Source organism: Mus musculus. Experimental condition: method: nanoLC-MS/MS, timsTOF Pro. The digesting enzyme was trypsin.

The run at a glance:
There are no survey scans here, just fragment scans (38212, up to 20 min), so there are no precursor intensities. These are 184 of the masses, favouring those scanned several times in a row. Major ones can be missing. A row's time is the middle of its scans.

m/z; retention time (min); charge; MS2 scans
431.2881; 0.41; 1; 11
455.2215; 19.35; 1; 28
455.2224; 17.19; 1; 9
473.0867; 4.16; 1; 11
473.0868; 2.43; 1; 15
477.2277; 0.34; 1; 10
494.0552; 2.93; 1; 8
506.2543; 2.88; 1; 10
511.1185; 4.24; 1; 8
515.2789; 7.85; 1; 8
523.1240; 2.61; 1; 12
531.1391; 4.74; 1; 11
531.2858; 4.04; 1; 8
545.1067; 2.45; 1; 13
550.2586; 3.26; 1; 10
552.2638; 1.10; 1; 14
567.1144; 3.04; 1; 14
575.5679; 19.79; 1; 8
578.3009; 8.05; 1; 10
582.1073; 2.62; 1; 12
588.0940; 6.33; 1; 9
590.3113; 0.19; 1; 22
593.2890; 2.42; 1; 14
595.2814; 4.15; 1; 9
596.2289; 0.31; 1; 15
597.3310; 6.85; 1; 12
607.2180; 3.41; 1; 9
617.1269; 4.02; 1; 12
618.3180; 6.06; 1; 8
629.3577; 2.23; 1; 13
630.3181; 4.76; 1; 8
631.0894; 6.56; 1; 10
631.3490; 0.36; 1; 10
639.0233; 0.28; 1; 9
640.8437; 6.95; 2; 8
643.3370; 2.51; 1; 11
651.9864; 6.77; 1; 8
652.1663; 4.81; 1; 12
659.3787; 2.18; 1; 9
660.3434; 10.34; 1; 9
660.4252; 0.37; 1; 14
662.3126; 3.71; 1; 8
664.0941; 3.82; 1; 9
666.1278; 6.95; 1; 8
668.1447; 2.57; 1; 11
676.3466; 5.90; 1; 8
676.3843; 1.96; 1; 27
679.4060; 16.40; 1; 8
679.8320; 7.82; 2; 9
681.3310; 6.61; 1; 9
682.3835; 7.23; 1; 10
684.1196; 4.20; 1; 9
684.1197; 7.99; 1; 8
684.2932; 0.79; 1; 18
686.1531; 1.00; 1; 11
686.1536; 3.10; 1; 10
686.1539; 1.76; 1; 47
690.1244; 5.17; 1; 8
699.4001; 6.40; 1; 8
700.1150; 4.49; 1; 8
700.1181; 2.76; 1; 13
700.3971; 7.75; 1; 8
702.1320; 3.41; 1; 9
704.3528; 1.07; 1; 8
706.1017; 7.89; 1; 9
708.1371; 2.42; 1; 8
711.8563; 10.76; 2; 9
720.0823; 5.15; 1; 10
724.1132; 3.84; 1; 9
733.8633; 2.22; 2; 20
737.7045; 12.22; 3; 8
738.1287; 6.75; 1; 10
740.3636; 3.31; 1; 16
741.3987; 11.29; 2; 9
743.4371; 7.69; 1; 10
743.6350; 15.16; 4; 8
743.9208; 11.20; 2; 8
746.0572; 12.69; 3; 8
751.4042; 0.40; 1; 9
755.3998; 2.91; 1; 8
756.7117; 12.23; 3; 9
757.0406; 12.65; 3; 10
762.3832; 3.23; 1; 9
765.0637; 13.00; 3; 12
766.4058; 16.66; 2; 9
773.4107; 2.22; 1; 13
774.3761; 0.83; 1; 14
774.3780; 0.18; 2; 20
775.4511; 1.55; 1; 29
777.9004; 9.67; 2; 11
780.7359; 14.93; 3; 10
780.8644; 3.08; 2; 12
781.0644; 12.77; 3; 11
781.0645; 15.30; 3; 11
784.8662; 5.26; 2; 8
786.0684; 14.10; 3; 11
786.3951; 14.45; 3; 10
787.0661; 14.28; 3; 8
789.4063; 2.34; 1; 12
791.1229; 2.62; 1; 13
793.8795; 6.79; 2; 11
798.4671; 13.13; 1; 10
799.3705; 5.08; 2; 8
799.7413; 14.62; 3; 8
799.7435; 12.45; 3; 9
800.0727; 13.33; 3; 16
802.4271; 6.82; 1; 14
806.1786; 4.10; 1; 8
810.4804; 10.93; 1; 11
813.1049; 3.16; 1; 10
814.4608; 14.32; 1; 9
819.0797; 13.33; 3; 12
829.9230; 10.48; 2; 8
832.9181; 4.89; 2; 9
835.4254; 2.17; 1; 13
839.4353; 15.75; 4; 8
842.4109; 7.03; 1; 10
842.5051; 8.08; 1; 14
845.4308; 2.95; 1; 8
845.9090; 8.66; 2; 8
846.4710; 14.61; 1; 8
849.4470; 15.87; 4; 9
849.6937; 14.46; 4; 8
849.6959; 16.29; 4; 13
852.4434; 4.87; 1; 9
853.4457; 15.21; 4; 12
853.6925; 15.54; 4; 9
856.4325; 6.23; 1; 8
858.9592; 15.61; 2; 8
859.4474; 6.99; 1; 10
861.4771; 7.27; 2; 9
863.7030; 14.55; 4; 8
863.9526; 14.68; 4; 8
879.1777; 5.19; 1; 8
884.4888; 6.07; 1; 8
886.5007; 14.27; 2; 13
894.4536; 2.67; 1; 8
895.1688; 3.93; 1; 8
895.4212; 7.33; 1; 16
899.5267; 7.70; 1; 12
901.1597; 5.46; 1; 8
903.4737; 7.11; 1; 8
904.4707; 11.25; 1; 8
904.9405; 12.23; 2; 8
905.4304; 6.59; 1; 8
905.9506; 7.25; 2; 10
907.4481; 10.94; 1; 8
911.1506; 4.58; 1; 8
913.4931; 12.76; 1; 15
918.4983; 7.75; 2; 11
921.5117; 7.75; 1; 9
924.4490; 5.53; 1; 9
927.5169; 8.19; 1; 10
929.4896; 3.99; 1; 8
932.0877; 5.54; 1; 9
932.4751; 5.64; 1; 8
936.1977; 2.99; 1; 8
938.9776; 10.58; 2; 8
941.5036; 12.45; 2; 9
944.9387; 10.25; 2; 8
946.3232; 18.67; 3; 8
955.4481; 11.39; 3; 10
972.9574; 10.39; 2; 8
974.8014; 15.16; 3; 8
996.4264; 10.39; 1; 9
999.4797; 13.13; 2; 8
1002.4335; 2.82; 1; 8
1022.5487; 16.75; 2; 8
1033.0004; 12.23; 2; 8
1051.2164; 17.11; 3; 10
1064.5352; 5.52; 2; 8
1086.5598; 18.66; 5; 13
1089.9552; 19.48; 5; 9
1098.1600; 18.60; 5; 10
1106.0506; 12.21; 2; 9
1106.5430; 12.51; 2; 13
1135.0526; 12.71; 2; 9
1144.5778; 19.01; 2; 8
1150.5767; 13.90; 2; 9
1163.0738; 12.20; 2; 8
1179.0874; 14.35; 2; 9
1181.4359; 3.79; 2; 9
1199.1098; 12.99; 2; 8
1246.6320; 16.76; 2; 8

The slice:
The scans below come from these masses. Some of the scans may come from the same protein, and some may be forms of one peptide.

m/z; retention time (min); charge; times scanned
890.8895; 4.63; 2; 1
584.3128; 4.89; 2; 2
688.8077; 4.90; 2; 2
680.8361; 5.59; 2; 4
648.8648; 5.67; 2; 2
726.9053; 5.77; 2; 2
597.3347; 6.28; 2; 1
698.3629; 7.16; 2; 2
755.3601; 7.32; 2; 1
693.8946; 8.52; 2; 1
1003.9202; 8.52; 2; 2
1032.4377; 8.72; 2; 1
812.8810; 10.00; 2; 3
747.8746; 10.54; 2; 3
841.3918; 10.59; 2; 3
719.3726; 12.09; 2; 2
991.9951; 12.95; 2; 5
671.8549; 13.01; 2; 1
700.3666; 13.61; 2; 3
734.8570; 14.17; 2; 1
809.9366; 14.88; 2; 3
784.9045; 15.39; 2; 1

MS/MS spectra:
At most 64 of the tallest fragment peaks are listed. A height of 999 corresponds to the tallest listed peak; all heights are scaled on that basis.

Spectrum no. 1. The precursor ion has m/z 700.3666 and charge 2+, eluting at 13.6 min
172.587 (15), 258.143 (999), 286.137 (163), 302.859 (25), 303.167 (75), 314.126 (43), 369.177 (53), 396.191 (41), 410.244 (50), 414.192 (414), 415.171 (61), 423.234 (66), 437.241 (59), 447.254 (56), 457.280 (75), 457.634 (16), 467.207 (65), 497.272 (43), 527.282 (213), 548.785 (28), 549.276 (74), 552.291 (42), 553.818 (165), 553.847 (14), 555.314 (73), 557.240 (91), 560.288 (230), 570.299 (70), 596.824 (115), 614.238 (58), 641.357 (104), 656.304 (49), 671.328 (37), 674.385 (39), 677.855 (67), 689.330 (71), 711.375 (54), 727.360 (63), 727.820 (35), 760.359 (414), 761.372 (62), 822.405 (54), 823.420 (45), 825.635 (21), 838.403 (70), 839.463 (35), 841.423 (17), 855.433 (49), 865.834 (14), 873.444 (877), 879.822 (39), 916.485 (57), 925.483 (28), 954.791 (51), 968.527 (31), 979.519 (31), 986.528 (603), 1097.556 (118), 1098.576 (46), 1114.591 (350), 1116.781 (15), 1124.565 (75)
Possible identities:
1. (+57.02)-DLQILAEFHEK 55%
2. D(+57.02)LQILAEFHEK 15%
These differ only in where the modification sits.
From: Serine protease inhibitor A3K (Serpina3k, P07759) (or a close relative), if the peptide is right
Assignments (top candidate): 258.143 = a2 | 286.137 = b2 | 396.191 = b3-H2O | 414.192 = b3 | 527.282 = b4 | 548.785 = y9-H2O^2 | 549.276 = y9-NH3^2 | 560.288 = y4 | 689.330 = y5 | 760.359 = y6 | 823.420 = b7-NH3 | 855.433 = y7-H2O | 873.444 = y7 | 968.527 = y8-H2O | 986.528 = y8 | 1097.556 = y9-NH3 | 1114.591 = y9 | 1124.565 = b9

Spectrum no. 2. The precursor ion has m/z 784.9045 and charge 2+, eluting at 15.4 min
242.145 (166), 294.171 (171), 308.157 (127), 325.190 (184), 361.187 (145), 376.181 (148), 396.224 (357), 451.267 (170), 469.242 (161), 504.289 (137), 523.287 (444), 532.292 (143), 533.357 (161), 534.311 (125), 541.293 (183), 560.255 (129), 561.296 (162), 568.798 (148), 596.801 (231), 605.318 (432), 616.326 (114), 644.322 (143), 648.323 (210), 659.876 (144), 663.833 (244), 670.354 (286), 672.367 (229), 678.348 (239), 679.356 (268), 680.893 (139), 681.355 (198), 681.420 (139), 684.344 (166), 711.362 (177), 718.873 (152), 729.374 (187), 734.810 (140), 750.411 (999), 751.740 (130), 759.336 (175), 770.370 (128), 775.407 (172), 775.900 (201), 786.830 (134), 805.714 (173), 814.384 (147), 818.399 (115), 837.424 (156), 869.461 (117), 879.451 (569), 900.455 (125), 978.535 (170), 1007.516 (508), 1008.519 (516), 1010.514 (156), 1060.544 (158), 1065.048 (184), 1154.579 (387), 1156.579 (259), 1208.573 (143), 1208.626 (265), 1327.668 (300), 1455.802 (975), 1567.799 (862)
Possible identities:
1. LQTAFQEALDLYR via the M+1 peak 90%
From: WD repeat-containing protein 62 (Wdr62, Q3U3T8)
Assignments: 396.224 = b4-H2O | 451.267 = y3 | 561.296 = b5 | 663.833 = y11^2 | 750.411 = y6 | 818.399 = b7 | 879.451 = y7 | 1007.516 = y8 | 1008.519 = y8 13C | 1154.579 = y9 | 1567.799 = precursor

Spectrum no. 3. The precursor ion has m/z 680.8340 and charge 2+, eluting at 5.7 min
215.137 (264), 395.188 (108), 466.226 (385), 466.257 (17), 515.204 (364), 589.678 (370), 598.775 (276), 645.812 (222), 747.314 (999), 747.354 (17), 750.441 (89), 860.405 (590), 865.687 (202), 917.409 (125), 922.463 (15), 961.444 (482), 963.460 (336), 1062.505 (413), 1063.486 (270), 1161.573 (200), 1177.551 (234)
Possible identities:
1. AQVTTIENAEER 90%
From: Fibrous sheath-interacting protein 2 (Fsip2, A2ARZ3)
Assignments: 215.137 = int. TI | 747.314 = y6 | 860.405 = y7 | 961.444 = y8 | 1062.505 = y9 | 1161.573 = y10

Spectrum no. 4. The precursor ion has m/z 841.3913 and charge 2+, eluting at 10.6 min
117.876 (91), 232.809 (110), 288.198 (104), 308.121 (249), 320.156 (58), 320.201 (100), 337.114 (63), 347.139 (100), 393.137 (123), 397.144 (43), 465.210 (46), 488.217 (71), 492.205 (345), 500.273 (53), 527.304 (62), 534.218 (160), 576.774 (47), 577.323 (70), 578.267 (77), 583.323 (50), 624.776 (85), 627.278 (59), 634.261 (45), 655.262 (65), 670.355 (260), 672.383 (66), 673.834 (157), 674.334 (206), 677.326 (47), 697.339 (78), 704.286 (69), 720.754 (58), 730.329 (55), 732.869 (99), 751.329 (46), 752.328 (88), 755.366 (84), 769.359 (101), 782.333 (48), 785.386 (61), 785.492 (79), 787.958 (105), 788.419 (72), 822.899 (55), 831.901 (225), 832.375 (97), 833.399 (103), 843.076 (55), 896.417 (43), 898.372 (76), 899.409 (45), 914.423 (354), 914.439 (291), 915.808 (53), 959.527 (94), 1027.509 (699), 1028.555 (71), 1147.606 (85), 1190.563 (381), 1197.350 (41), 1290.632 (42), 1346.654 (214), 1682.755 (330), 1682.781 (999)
Possible identities:
1. (+57.02)-DYGVYLEDSGHTLR 70%
2. D(+57.02)YGVYLEDSGHTLR 20%
These differ only in where the modification sits.
From: Peroxiredoxin-4 (Prdx4, O08807)
Assignments (top candidate): 288.198 = y2 | 308.121 = a2 | 320.156 = int. YGV | 393.137 = b3 | 397.144 = int. DSGH | 492.205 = b4 | 583.323 = y5 | 655.262 = b5 | 670.355 = y6 | 673.834 = y12^2 | 674.334 = y12^2 13C | 755.366 = y13^2 | 785.386 = y7 | 832.375 = precursor-H2O^2 | 896.417 = y8-H2O | 914.439 = y8 | 1027.509 = y9 | 1190.563 = y10 | 1346.654 = y12

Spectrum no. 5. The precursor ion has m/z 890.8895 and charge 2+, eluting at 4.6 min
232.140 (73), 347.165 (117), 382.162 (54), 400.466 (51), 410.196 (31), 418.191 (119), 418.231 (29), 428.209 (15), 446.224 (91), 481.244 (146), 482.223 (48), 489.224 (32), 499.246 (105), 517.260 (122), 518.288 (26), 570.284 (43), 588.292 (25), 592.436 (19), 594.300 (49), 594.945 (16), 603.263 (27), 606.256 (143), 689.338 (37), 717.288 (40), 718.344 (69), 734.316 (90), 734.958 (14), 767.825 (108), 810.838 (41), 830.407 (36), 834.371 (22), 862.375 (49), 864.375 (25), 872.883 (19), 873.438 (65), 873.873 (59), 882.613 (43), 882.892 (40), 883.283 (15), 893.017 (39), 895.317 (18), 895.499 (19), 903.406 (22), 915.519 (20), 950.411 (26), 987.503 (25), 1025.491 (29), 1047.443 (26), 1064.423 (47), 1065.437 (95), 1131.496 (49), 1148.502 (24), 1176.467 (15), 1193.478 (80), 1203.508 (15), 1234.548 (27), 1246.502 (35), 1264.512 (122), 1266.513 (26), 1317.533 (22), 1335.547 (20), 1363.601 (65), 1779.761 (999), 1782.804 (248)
Possible identities:
1. AASSTVAEDSQQC(+57.02)VDGR 99%
From: Fibrous sheath-interacting protein 2 (Fsip2, A2ARZ3)
Assignments: 232.140 = y2 | 347.165 = y3 | 418.191 = b5 | 446.224 = y4 | 499.246 = b6-H2O | 517.260 = b6 | 570.284 = b7-H2O | 588.292 = b7 | 606.256 = y5 | 717.288 = y6-NH3 | 734.316 = y6 | 767.825 = y14-NH3^2 | 810.838 = y15-H2O^2 | 862.375 = y7 | 1047.443 = b11 | 1064.423 = y9 | 1176.467 = y10-NH3 | 1193.478 = y10 | 1246.502 = y11-H2O | 1264.512 = y11 | 1317.533 = b13-H2O | 1335.547 = b13 | 1363.601 = y12

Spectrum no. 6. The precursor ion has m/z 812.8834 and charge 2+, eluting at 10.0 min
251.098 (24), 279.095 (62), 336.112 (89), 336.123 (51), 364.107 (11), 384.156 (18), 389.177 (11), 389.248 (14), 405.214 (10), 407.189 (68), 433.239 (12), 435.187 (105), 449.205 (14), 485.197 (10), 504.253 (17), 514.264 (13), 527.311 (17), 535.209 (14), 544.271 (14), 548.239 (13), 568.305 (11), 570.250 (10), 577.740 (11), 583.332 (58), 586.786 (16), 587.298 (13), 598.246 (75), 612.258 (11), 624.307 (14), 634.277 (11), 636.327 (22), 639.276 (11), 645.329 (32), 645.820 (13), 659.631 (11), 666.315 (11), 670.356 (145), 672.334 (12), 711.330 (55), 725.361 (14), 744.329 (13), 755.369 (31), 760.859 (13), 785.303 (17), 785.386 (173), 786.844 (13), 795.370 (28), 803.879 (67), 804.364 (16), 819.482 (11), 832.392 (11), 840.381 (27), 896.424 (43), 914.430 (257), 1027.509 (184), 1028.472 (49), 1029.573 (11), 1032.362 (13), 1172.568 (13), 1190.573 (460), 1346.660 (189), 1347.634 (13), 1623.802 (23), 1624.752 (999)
Possible identities:
1. DYGVYLEDSGHTLR 99%
From: Peroxiredoxin-4 (Prdx4, O08807)
Assignments: 251.098 = a2 | 279.095 = b2 | 336.123 = b3 | 389.248 = y3 | 407.189 = a4 | 433.239 = int. GVYL | 435.187 = b4 | 449.205 = y8-NH3^2 | 514.264 = y9^2 | 570.250 = a5 | 583.332 = y5 | 586.786 = y10-H2O^2 | 598.246 = b5 | 636.327 = y11-H2O^2 | 645.329 = y11^2 | 670.356 = y6 | 711.330 = b6 | 755.369 = y13^2 | 785.386 = y7 | 803.879 = precursor-H2O^2 | 804.364 = precursor-NH3^2 | 840.381 = b7 | 896.424 = y8-H2O | 914.430 = y8 | 1027.509 = y9 | 1172.568 = y10-H2O | 1190.573 = y10 | 1346.660 = y12 | 1624.752 = precursor

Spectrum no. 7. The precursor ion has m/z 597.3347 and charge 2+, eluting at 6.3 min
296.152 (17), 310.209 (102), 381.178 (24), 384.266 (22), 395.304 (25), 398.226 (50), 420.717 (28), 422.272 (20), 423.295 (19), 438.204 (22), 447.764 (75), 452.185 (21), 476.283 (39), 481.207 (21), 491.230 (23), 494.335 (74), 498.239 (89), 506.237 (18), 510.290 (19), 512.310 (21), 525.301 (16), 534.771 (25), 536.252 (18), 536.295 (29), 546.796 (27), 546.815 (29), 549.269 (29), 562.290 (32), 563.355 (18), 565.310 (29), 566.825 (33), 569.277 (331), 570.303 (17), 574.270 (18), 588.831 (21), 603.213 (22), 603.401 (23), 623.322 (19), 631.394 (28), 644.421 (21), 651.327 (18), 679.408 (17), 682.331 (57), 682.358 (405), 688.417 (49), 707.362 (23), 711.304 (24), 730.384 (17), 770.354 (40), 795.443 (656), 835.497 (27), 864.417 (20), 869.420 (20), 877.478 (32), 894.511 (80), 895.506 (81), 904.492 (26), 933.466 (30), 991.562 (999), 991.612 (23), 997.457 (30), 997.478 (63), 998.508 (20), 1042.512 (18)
Possible identities:
1. TTPVLLAHGER 99%
From: 26S proteasome non-ATPase regulatory subunit 2 (Psmd2, Q8VDM4)
Assignments: 310.209 = int. PVL | 398.226 = y7^2 | 423.295 = int. PVLL | 447.764 = y8^2 | 481.207 = y4-NH3 | 494.335 = int. PVLLA | 498.239 = y4 | 512.310 = b5 | 546.815 = y10^2 | 569.277 = y5 | 631.394 = int. PVLLAH | 682.358 = y6 | 795.443 = y7 | 877.478 = y8-NH3 | 894.511 = y8 | 991.562 = y9

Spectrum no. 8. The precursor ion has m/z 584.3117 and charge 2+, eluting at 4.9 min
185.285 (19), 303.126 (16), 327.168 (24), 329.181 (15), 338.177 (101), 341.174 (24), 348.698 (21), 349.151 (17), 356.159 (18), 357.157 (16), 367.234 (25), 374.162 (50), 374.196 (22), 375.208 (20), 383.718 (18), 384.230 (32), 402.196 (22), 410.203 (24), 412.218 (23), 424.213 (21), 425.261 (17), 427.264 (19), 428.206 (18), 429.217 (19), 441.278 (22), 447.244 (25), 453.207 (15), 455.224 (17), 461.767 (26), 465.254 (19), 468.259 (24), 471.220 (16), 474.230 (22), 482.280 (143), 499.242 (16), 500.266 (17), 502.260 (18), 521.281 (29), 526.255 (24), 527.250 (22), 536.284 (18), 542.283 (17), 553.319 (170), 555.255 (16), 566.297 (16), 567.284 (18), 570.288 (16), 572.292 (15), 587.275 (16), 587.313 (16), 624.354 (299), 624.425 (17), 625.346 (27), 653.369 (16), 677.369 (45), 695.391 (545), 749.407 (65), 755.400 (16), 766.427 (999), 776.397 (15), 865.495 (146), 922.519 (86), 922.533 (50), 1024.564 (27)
Possible identities:
1. GSTGVAAAAGLHR 99%
From: Alpha-N-acetylglucosaminidase (Naglu, O88325)
Assignments: 303.126 = b4 | 329.181 = int. TGVA | 375.208 = y8-NH3^2 | 383.718 = y8^2 | 402.196 = b5 | 425.261 = y3 | 455.224 = b6-H2O | 465.254 = y4-NH3 | 482.280 = y4 | 526.255 = b7-H2O | 553.319 = y5 | 624.354 = y6 | 695.391 = y7 | 749.407 = y8-NH3 | 766.427 = y8 | 865.495 = y9 | 922.519 = y10

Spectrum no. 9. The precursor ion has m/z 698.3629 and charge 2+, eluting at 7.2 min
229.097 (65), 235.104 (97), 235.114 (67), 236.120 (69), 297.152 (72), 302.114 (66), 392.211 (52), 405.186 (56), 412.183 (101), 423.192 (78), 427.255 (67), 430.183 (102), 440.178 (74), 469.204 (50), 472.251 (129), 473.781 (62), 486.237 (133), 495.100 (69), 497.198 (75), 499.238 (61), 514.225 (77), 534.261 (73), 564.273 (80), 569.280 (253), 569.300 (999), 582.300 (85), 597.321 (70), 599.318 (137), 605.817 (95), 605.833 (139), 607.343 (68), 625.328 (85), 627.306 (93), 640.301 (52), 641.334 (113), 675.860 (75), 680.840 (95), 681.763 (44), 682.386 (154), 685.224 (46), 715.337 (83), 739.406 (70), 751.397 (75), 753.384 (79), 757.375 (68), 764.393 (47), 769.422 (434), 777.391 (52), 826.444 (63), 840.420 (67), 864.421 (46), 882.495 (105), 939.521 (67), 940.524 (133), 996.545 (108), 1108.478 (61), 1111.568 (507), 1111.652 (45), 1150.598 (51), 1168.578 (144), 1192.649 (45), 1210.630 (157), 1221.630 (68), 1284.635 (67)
Possible identities: no confident match

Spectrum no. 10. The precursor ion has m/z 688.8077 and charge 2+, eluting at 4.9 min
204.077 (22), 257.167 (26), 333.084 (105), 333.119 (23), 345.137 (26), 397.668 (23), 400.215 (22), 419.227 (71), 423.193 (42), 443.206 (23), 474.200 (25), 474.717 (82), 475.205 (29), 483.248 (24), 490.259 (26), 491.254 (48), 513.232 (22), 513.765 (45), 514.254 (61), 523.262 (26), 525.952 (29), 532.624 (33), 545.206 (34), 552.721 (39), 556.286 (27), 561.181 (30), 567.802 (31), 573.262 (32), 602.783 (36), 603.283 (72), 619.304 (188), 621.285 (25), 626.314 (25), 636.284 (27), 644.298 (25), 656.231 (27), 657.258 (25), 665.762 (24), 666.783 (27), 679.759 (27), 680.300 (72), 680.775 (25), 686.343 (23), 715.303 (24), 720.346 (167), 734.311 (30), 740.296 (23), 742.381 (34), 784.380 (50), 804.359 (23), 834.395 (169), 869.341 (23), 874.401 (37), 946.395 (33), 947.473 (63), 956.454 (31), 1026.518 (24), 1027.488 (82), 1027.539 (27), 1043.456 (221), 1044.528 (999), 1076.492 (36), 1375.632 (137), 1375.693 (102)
Possible identities:
1. (+57.02)-DC(+57.02)PLNTEAASNK 80%
2. D(+57.02)C(+57.02)PLNTEAASNK 10%
These differ only in where the modification sits.
From: AP-1 complex subunit beta-1 (Ap1b1, O35643)
Assignments (top candidate): 333.084 = b2 | 345.137 = int. NTE | 419.227 = y4 | 490.259 = y5 | 513.765 = y10-H2O^2 | 514.254 = y10-NH3^2 | 602.783 = y11^2 | 619.304 = y6 | 626.314 = int. PLNTEA | 657.258 = b5 | 680.300 = precursor-NH3^2 | 720.346 = y7 | 740.296 = b6-H2O | 834.395 = y8 | 869.341 = b7-H2O | 947.473 = y9 | 1026.518 = y10-H2O | 1027.488 = y10-NH3 | 1044.528 = y10

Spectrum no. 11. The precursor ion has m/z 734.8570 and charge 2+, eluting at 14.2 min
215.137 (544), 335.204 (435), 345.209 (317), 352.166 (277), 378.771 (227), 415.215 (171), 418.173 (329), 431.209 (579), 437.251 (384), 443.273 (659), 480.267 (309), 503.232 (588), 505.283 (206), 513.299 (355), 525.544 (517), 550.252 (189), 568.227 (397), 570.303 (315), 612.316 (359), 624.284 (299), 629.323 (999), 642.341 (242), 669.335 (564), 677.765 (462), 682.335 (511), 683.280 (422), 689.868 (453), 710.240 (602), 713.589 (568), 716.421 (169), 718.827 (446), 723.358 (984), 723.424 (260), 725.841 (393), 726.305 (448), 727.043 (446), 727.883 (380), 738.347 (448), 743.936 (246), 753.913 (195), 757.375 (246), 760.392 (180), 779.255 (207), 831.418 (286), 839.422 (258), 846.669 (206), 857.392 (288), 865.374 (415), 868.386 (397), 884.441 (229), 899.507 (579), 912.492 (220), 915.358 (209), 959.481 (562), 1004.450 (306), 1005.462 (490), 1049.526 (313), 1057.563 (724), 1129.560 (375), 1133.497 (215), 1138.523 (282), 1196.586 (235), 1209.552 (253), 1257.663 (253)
Possible identities:
1. IFGFFNDGEPPTK 90%
From: Protein FAM118B (Fam118b, Q8C569)
Assignments: 345.209 = y3 | 612.316 = b5 | 725.841 = precursor-H2O^2 | 857.392 = y8 | 1004.450 = y9

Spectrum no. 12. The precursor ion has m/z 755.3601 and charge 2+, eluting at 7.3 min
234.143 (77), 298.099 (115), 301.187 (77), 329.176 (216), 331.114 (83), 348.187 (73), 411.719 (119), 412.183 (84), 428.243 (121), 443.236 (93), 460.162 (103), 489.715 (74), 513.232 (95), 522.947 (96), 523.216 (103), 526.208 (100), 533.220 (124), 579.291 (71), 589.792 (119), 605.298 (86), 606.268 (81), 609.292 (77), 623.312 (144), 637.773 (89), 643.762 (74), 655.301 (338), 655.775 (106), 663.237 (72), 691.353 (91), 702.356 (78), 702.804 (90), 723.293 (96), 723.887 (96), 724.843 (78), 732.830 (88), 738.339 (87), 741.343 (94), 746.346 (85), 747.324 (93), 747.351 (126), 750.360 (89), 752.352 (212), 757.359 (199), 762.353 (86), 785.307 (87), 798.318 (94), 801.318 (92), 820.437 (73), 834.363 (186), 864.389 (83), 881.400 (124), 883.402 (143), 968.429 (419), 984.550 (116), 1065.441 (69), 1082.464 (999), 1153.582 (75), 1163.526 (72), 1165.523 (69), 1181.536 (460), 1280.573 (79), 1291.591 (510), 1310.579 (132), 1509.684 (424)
Possible identities:
1. SLQVNSEEFQNSK 99%
From: Coiled-coil domain containing 30 (Ccdc30, A0A571BEJ8)
Assignments: 234.143 = y2 | 301.187 = a3 | 329.176 = b3 | 348.187 = y3 | 428.243 = b4 | 460.162 = int. NSEE | 533.220 = y9-NH3^2 | 605.298 = y5-H2O | 623.312 = y5 | 655.301 = y11^2 | 741.343 = b7-NH3 | 746.346 = precursor-H2O^2 | 752.352 = y6 | 881.400 = y7 | 968.429 = y8 | 1065.441 = y9-NH3 | 1082.464 = y9 | 1163.526 = y10-H2O | 1181.536 = y10 | 1291.591 = y11-H2O

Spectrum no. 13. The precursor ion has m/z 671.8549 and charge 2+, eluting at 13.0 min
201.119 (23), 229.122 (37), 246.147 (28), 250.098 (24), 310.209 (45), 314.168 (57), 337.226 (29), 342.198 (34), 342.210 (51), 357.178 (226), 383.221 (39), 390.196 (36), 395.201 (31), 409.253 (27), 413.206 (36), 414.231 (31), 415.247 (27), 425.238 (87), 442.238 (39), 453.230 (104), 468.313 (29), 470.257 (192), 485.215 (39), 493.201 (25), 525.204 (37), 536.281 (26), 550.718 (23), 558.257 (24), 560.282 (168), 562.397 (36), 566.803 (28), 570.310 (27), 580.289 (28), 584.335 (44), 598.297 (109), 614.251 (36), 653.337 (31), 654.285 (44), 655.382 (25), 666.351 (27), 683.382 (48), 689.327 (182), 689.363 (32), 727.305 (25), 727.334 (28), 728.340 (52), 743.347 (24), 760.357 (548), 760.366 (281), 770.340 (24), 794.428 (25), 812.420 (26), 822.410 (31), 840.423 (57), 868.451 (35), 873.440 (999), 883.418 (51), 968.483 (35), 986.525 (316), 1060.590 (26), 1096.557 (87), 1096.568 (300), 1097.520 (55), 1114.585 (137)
Possible identities:
1. DLQILAEFHEK 99%
From: Serine protease inhibitor A3K (Serpina3k, P07759) (or a close relative)
Assignments: 229.122 = b2 | 314.168 = int. LAE | 357.178 = b3 | 395.201 = y3-H2O | 413.206 = y3 | 453.230 = b4-NH3 | 468.313 = int. LQIL | 470.257 = b4 | 485.215 = int. AEFH | 560.282 = y4 | 689.327 = y5 | 743.347 = y6-NH3 | 760.366 = y6 | 873.440 = y7 | 986.525 = y8 | 1096.568 = y9-H2O | 1114.585 = y9

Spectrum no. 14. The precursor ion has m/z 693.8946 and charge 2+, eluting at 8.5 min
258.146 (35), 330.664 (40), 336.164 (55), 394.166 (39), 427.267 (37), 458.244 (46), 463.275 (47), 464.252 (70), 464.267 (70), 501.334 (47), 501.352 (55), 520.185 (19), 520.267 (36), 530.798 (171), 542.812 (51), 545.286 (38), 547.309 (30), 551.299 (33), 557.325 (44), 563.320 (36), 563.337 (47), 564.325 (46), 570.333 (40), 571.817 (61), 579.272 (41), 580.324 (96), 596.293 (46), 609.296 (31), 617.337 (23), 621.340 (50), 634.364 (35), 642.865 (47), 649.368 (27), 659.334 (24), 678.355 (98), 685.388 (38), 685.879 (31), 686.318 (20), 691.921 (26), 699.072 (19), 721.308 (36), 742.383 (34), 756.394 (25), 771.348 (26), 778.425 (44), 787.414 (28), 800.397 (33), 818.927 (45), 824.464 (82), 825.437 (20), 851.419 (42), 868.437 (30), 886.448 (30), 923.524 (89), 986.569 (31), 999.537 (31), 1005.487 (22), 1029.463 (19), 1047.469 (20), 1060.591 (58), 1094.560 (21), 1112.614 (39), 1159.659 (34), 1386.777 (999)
Possible identities:
1. NLVHVAHDLIQK 99%
From: Protein FAM118B (Fam118b, Q8C569)
Assignments: 258.146 = y2-NH3 | 464.267 = b4 | 501.334 = y4 | 530.798 = y9^2 | 563.337 = b5 | 571.817 = y10-NH3^2 | 580.324 = y10^2 | 617.337 = b6-NH3 | 634.364 = b6 | 685.388 = precursor-NH3^2 | 824.464 = y7 | 868.437 = b8-H2O | 886.448 = b8 | 923.524 = y8 | 999.537 = b9 | 1060.591 = y9 | 1112.614 = b10 | 1159.659 = y10 | 1386.777 = precursor

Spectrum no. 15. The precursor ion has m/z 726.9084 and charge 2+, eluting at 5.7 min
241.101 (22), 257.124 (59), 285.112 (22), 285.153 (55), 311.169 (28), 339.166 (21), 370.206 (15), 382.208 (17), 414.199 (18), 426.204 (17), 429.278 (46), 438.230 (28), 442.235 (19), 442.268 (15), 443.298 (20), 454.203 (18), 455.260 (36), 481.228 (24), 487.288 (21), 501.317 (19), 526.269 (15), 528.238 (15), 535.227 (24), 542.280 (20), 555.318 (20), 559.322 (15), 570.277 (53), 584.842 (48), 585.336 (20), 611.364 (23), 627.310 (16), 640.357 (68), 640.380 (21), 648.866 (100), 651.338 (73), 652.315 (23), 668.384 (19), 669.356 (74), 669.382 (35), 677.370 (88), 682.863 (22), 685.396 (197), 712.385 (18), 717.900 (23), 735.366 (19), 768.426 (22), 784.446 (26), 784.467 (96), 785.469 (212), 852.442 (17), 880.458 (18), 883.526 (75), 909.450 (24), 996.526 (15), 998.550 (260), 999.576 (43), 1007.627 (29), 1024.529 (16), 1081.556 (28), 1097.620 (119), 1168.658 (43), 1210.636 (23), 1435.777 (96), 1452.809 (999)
Possible identities:
1. VGQAVDVVGQAGKPK 99%
From: 26S proteasome non-ATPase regulatory subunit 2 (Psmd2, Q8VDM4)
Assignments: 257.124 = int. GQA | 285.153 = b3 | 339.166 = b4-NH3 | 429.278 = y4 | 438.230 = b5-NH3 | 442.268 = y9^2 | 455.260 = b5 | 570.277 = b6 | 584.842 = y12^2 | 640.357 = y13-NH3^2 | 648.866 = y13^2 | 651.338 = b7-H2O | 652.315 = b7-NH3 | 669.356 = b7 | 677.370 = y14^2 | 685.396 = y7 | 717.900 = precursor-H2O^2 | 768.426 = b8 | 784.467 = y8 | 883.526 = y9 | 998.550 = y10 | 1024.529 = b11 | 1081.556 = b12 | 1097.620 = y11 | 1168.658 = y12 | 1452.809 = precursor

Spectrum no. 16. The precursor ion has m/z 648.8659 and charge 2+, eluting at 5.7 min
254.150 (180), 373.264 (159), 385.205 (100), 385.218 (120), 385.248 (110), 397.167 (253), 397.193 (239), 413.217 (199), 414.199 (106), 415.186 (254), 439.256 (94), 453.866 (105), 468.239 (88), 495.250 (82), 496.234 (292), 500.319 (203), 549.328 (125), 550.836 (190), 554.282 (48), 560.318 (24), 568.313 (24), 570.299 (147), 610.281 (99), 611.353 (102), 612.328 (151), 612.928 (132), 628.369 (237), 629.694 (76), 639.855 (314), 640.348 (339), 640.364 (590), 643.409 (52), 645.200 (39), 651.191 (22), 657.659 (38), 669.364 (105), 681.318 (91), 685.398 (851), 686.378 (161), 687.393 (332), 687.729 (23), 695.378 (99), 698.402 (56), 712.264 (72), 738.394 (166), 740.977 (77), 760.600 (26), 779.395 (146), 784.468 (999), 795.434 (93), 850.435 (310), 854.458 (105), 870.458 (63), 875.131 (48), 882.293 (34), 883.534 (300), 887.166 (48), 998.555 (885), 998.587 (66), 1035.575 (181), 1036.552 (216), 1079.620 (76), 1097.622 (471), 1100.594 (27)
Against scan 15, this peptide measures about 156.09 Da lighter. The peaks in common include that scan's y7, y8, y9, y10 and y11. Shifted by that mass: that scan's b6 to 414.199 (b4 here), b8 to 612.328 (b6 here).
Possible identities:
1. QAVDVVGQAGKPK 99%
From: 26S proteasome non-ATPase regulatory subunit 2 (Psmd2, Q8VDM4)
Assignments: 385.205 = int. AVDV | 385.218 = int. QAGK | 397.167 = b4-NH3 | 414.199 = b4 | 495.250 = b5-H2O | 496.234 = b5-NH3 | 500.319 = y5 | 549.328 = y11^2 | 611.353 = y6-NH3 | 612.328 = b6 | 628.369 = y6 | 639.855 = precursor-H2O^2 | 640.348 = precursor-NH3^2 | 669.364 = b7 | 685.398 = y7 | 779.395 = b8-H2O | 784.468 = y8 | 850.435 = b9-H2O | 883.534 = y9 | 998.555 = y10 | 1035.575 = b11-H2O | 1036.552 = b11-NH3 | 1079.620 = y11-H2O | 1097.622 = y11

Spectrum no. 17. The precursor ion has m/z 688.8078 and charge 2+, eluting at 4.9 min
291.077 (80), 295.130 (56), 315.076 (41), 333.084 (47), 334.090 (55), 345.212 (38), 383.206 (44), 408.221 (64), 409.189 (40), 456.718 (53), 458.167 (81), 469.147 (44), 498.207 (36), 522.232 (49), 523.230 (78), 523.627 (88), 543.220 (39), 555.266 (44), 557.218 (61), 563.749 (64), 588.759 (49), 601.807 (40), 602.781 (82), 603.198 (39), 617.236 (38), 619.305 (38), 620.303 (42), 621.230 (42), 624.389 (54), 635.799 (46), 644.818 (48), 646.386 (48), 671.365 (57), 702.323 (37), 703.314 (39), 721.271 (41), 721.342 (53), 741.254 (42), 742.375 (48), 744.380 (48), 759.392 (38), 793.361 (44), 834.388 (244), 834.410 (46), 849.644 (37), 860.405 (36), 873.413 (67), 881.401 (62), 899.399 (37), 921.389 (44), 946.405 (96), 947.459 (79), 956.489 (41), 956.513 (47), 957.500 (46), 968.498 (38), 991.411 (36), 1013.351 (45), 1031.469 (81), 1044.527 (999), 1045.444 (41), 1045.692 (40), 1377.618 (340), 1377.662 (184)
Possible identities:
1. (+57.02)-DC(+57.02)PLNTEAASNK 30%
2. D(+57.02)C(+57.02)PLNTEAASNK 10%
These differ only in where the modification sits.
From: AP-1 complex subunit beta-1 (Ap1b1, O35643), if the peptide is right
Assignments (top candidate): 315.076 = b2-H2O | 333.084 = b2 | 409.189 = y8-NH3^2 | 543.220 = b4 | 602.781 = y11^2 | 619.305 = y6 | 834.388 = y8 | 1044.527 = y10

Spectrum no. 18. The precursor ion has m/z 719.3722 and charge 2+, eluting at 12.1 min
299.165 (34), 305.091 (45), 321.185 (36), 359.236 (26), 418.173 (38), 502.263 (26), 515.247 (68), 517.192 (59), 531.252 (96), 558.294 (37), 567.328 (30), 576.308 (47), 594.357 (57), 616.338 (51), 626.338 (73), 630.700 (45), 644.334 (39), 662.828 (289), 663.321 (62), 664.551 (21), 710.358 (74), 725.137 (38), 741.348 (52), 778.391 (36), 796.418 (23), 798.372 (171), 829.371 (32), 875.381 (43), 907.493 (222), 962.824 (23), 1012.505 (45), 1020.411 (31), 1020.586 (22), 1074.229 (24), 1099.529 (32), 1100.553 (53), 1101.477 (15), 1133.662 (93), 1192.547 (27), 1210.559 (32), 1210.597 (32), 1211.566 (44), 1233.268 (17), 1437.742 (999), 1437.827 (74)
Possible identities:
1. (+57.02)-SC(+57.02)LLLQFTDKR 35%
From: Ras-related protein Rab-2A (Rab2a, P53994) (or a close relative), if the peptide is right
Assignments: 305.091 = b2 | 418.173 = b3 | 502.263 = y4-NH3 | 531.252 = b4 | 567.328 = y9^2 | 626.338 = b5-H2O | 644.334 = b5 | 710.358 = precursor-H2O^2 | 907.493 = y7 | 1020.586 = y8 | 1133.662 = y9 | 1437.742 = precursor

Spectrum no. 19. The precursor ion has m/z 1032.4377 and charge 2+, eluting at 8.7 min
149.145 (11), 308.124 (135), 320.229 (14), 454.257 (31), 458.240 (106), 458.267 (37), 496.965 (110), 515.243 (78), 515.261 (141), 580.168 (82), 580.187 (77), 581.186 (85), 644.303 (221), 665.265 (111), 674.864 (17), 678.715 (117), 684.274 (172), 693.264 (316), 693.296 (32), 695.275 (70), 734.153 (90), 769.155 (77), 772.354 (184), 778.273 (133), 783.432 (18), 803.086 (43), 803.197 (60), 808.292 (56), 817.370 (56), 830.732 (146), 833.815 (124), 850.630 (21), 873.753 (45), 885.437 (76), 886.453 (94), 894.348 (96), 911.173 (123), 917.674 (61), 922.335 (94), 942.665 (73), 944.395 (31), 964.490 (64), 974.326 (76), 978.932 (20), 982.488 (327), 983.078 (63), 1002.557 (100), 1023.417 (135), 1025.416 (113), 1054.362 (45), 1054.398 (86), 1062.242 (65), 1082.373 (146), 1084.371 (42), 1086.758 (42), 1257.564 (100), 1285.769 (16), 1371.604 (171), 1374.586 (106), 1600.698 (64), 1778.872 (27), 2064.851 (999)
Possible identities:
1. (+57.02)-YDEDIDNC(+57.02)PLQEGPGER 70%
From: Cystatin-12 (Cst12, Q9DAN8), if the peptide is right
Assignments: 308.124 = a2 | 458.240 = y4 | 515.261 = y5 | 580.187 = b4 | 644.303 = y6 | 693.264 = b5 | 772.354 = y7 | 808.292 = b6 | 885.437 = y8 | 894.348 = a7 | 922.335 = b7 | 964.490 = y9-H2O | 982.488 = y9 | 1023.417 = precursor-H2O^2 | 1082.373 = b8 | 1371.604 = y12

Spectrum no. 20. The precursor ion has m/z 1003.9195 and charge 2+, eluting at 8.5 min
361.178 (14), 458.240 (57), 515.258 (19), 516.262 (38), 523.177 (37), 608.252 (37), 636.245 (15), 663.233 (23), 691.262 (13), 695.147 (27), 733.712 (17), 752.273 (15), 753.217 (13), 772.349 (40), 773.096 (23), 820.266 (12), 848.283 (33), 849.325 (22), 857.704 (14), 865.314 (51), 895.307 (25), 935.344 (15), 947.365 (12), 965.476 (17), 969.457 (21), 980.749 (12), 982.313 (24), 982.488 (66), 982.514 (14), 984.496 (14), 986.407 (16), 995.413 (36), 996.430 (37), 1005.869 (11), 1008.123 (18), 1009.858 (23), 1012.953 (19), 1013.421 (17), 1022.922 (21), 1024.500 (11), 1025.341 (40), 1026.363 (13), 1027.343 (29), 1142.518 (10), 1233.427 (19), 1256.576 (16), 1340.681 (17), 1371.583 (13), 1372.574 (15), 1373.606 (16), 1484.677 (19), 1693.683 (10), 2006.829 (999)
Possible identities:
1. YDEDIDNC(+57.02)PLQEGPGER 99%
From: Cystatin-12 (Cst12, Q9DAN8)
Assignments: 361.178 = y3 | 458.240 = y4 | 515.258 = y5 | 523.177 = b4 | 608.252 = a5 | 636.245 = b5 | 772.349 = y7 | 848.283 = b7-NH3 | 865.314 = b7 | 965.476 = y9-NH3 | 982.488 = y9 | 995.413 = precursor-NH3^2 | 1025.341 = b8 | 1142.518 = y10 | 1256.576 = y11 | 1371.583 = y12 | 1484.677 = y13 | 2006.829 = precursor

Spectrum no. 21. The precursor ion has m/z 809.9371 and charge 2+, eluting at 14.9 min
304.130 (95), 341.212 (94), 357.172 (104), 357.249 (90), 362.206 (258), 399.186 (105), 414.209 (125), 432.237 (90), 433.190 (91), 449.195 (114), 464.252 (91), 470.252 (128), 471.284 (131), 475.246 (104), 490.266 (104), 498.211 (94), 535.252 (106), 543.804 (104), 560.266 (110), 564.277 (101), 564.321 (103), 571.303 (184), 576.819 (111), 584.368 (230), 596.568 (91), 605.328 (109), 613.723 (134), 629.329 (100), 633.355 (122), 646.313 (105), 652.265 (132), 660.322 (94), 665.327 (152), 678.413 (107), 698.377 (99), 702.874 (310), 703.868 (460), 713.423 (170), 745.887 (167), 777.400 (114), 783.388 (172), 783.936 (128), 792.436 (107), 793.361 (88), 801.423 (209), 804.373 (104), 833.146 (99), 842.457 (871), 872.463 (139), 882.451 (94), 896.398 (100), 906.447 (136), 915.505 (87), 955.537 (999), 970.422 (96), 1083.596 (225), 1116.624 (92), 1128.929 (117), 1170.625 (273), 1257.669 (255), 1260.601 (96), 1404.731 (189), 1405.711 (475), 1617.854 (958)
Possible identities:
1. TLFSSQIEELNLPK 99%
From: a variant or close relative of Serine protease inhibitor A3K (Serpina3k, P07759)
Assignments: 357.172 = int. ELN | 357.249 = y3 | 362.206 = b3 | 471.284 = y4 | 576.819 = y10-H2O^2 | 584.368 = y5 | 629.329 = y11^2 | 646.313 = b6-H2O | 702.874 = y12^2 | 713.423 = y6 | 777.400 = b7 | 801.423 = precursor-NH3^2 | 842.457 = y7 | 906.447 = b8 | 955.537 = y8 | 1083.596 = y9 | 1170.625 = y10 | 1257.669 = y11 | 1404.731 = y12

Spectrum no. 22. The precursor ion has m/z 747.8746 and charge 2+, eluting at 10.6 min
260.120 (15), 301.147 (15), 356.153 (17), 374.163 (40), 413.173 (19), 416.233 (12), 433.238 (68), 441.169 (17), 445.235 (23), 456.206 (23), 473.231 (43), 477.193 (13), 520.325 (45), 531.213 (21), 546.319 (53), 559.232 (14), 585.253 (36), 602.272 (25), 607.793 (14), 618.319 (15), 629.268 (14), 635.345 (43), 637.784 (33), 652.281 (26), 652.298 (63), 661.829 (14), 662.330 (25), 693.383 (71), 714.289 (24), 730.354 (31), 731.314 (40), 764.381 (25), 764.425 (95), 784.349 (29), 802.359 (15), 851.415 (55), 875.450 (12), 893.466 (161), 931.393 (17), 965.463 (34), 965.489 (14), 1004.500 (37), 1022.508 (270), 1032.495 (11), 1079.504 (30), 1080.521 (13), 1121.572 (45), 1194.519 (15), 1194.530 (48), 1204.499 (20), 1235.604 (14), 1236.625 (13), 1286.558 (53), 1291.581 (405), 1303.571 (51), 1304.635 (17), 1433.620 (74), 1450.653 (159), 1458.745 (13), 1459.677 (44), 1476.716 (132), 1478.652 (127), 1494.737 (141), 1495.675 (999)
Possible identities:
1. TASNVEEAFINTAK 99%
From: Ras-related protein Rab-2A (Rab2a, P53994)
Assignments: 260.120 = b3 | 301.147 = int. SNV | 356.153 = b4-H2O | 374.163 = b4 | 433.238 = y4 | 445.235 = a5 | 456.206 = b5-NH3 | 473.231 = b5 | 477.193 = int. EEAF | 546.319 = y5 | 585.253 = b6-NH3 | 602.272 = b6 | 618.319 = y11^2 | 661.829 = y12^2 | 693.383 = y6 | 714.289 = b7-NH3 | 731.314 = b7 | 764.425 = y7 | 784.349 = b8-H2O | 802.359 = b8 | 875.450 = y8-H2O | 893.466 = y8 | 931.393 = b9-H2O | 1004.500 = y9-H2O | 1022.508 = y9 | 1121.572 = y10 | 1235.604 = y11 | 1304.635 = y12-H2O | 1494.737 = precursor

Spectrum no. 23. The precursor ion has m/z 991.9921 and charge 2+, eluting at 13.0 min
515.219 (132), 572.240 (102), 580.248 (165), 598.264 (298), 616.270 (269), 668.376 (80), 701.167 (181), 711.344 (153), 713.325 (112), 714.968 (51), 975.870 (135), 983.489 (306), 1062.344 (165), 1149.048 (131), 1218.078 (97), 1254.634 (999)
Possible identities: unassigned

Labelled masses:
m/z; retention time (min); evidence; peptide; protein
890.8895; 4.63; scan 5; AASSTVAEDSQQC(+57.02)VDGR; Fsip2
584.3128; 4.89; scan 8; GSTGVAAAAGLHR; Naglu
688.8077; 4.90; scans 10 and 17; (+57.02)-DC(+57.02)PLNTEAASNK (site uncertain); Ap1b1
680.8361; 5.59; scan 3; AQVTTIENAEER; Fsip2
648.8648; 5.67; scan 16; QAVDVVGQAGKPK; Psmd2
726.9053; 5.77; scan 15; VGQAVDVVGQAGKPK; Psmd2
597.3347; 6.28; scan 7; TTPVLLAHGER; Psmd2
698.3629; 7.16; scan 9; no label; -
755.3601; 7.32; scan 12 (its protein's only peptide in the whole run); SLQVNSEEFQNSK; Ccdc30 (rests on one peptide)
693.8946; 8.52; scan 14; NLVHVAHDLIQK; Fam118b
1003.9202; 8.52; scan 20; YDEDIDNC(+57.02)PLQEGPGER; Cst12
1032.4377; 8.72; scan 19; (+57.02)-YDEDIDNC(+57.02)PLQEGPGER (uncertain); Cst12, if the peptide is right
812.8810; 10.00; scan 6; DYGVYLEDSGHTLR; Prdx4
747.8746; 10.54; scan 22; TASNVEEAFINTAK; Rab2a
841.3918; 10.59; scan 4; (+57.02)-DYGVYLEDSGHTLR (site uncertain); Prdx4
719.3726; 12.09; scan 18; (+57.02)-SC(+57.02)LLLQFTDKR (only a guess); Rab2a (or a close relative), if the peptide is right
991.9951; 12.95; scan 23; no label; -
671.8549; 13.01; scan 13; DLQILAEFHEK; Serpina3k (or a close relative)
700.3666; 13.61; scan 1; (+57.02)-DLQILAEFHEK (uncertain); Serpina3k (or a close relative), if the peptide is right
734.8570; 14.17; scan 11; IFGFFNDGEPPTK; Fam118b
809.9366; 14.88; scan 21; TLFSSQIEELNLPK; a variant or close relative of Serpina3k
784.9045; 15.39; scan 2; LQTAFQEALDLYR via the M+1 peak; Wdr62

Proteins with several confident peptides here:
- Scans 3 and 5: 2 peptides of Fibrous sheath-interacting protein 2 (Fsip2, A2ARZ3). These scans cover residues 19-35 and 4682-4693 of its 6995 residues.
- Scans 7, 15 and 16: 3 peptides of 26S proteasome non-ATPase regulatory subunit 2 (Psmd2, Q8VDM4). These scans cover residues 846-860 and 869-879 of its 908 residues.
- Scans 11 and 14: 2 peptides of Protein FAM118B (Fam118b, Q8C569). These scans cover residues 14-26 and 99-110 of its 351 residues.
- Scans 13 and 21: 2 peptides of Serine protease inhibitor A3K (Serpina3k, P07759) or of its close relatives. Scan 1 may belong here too.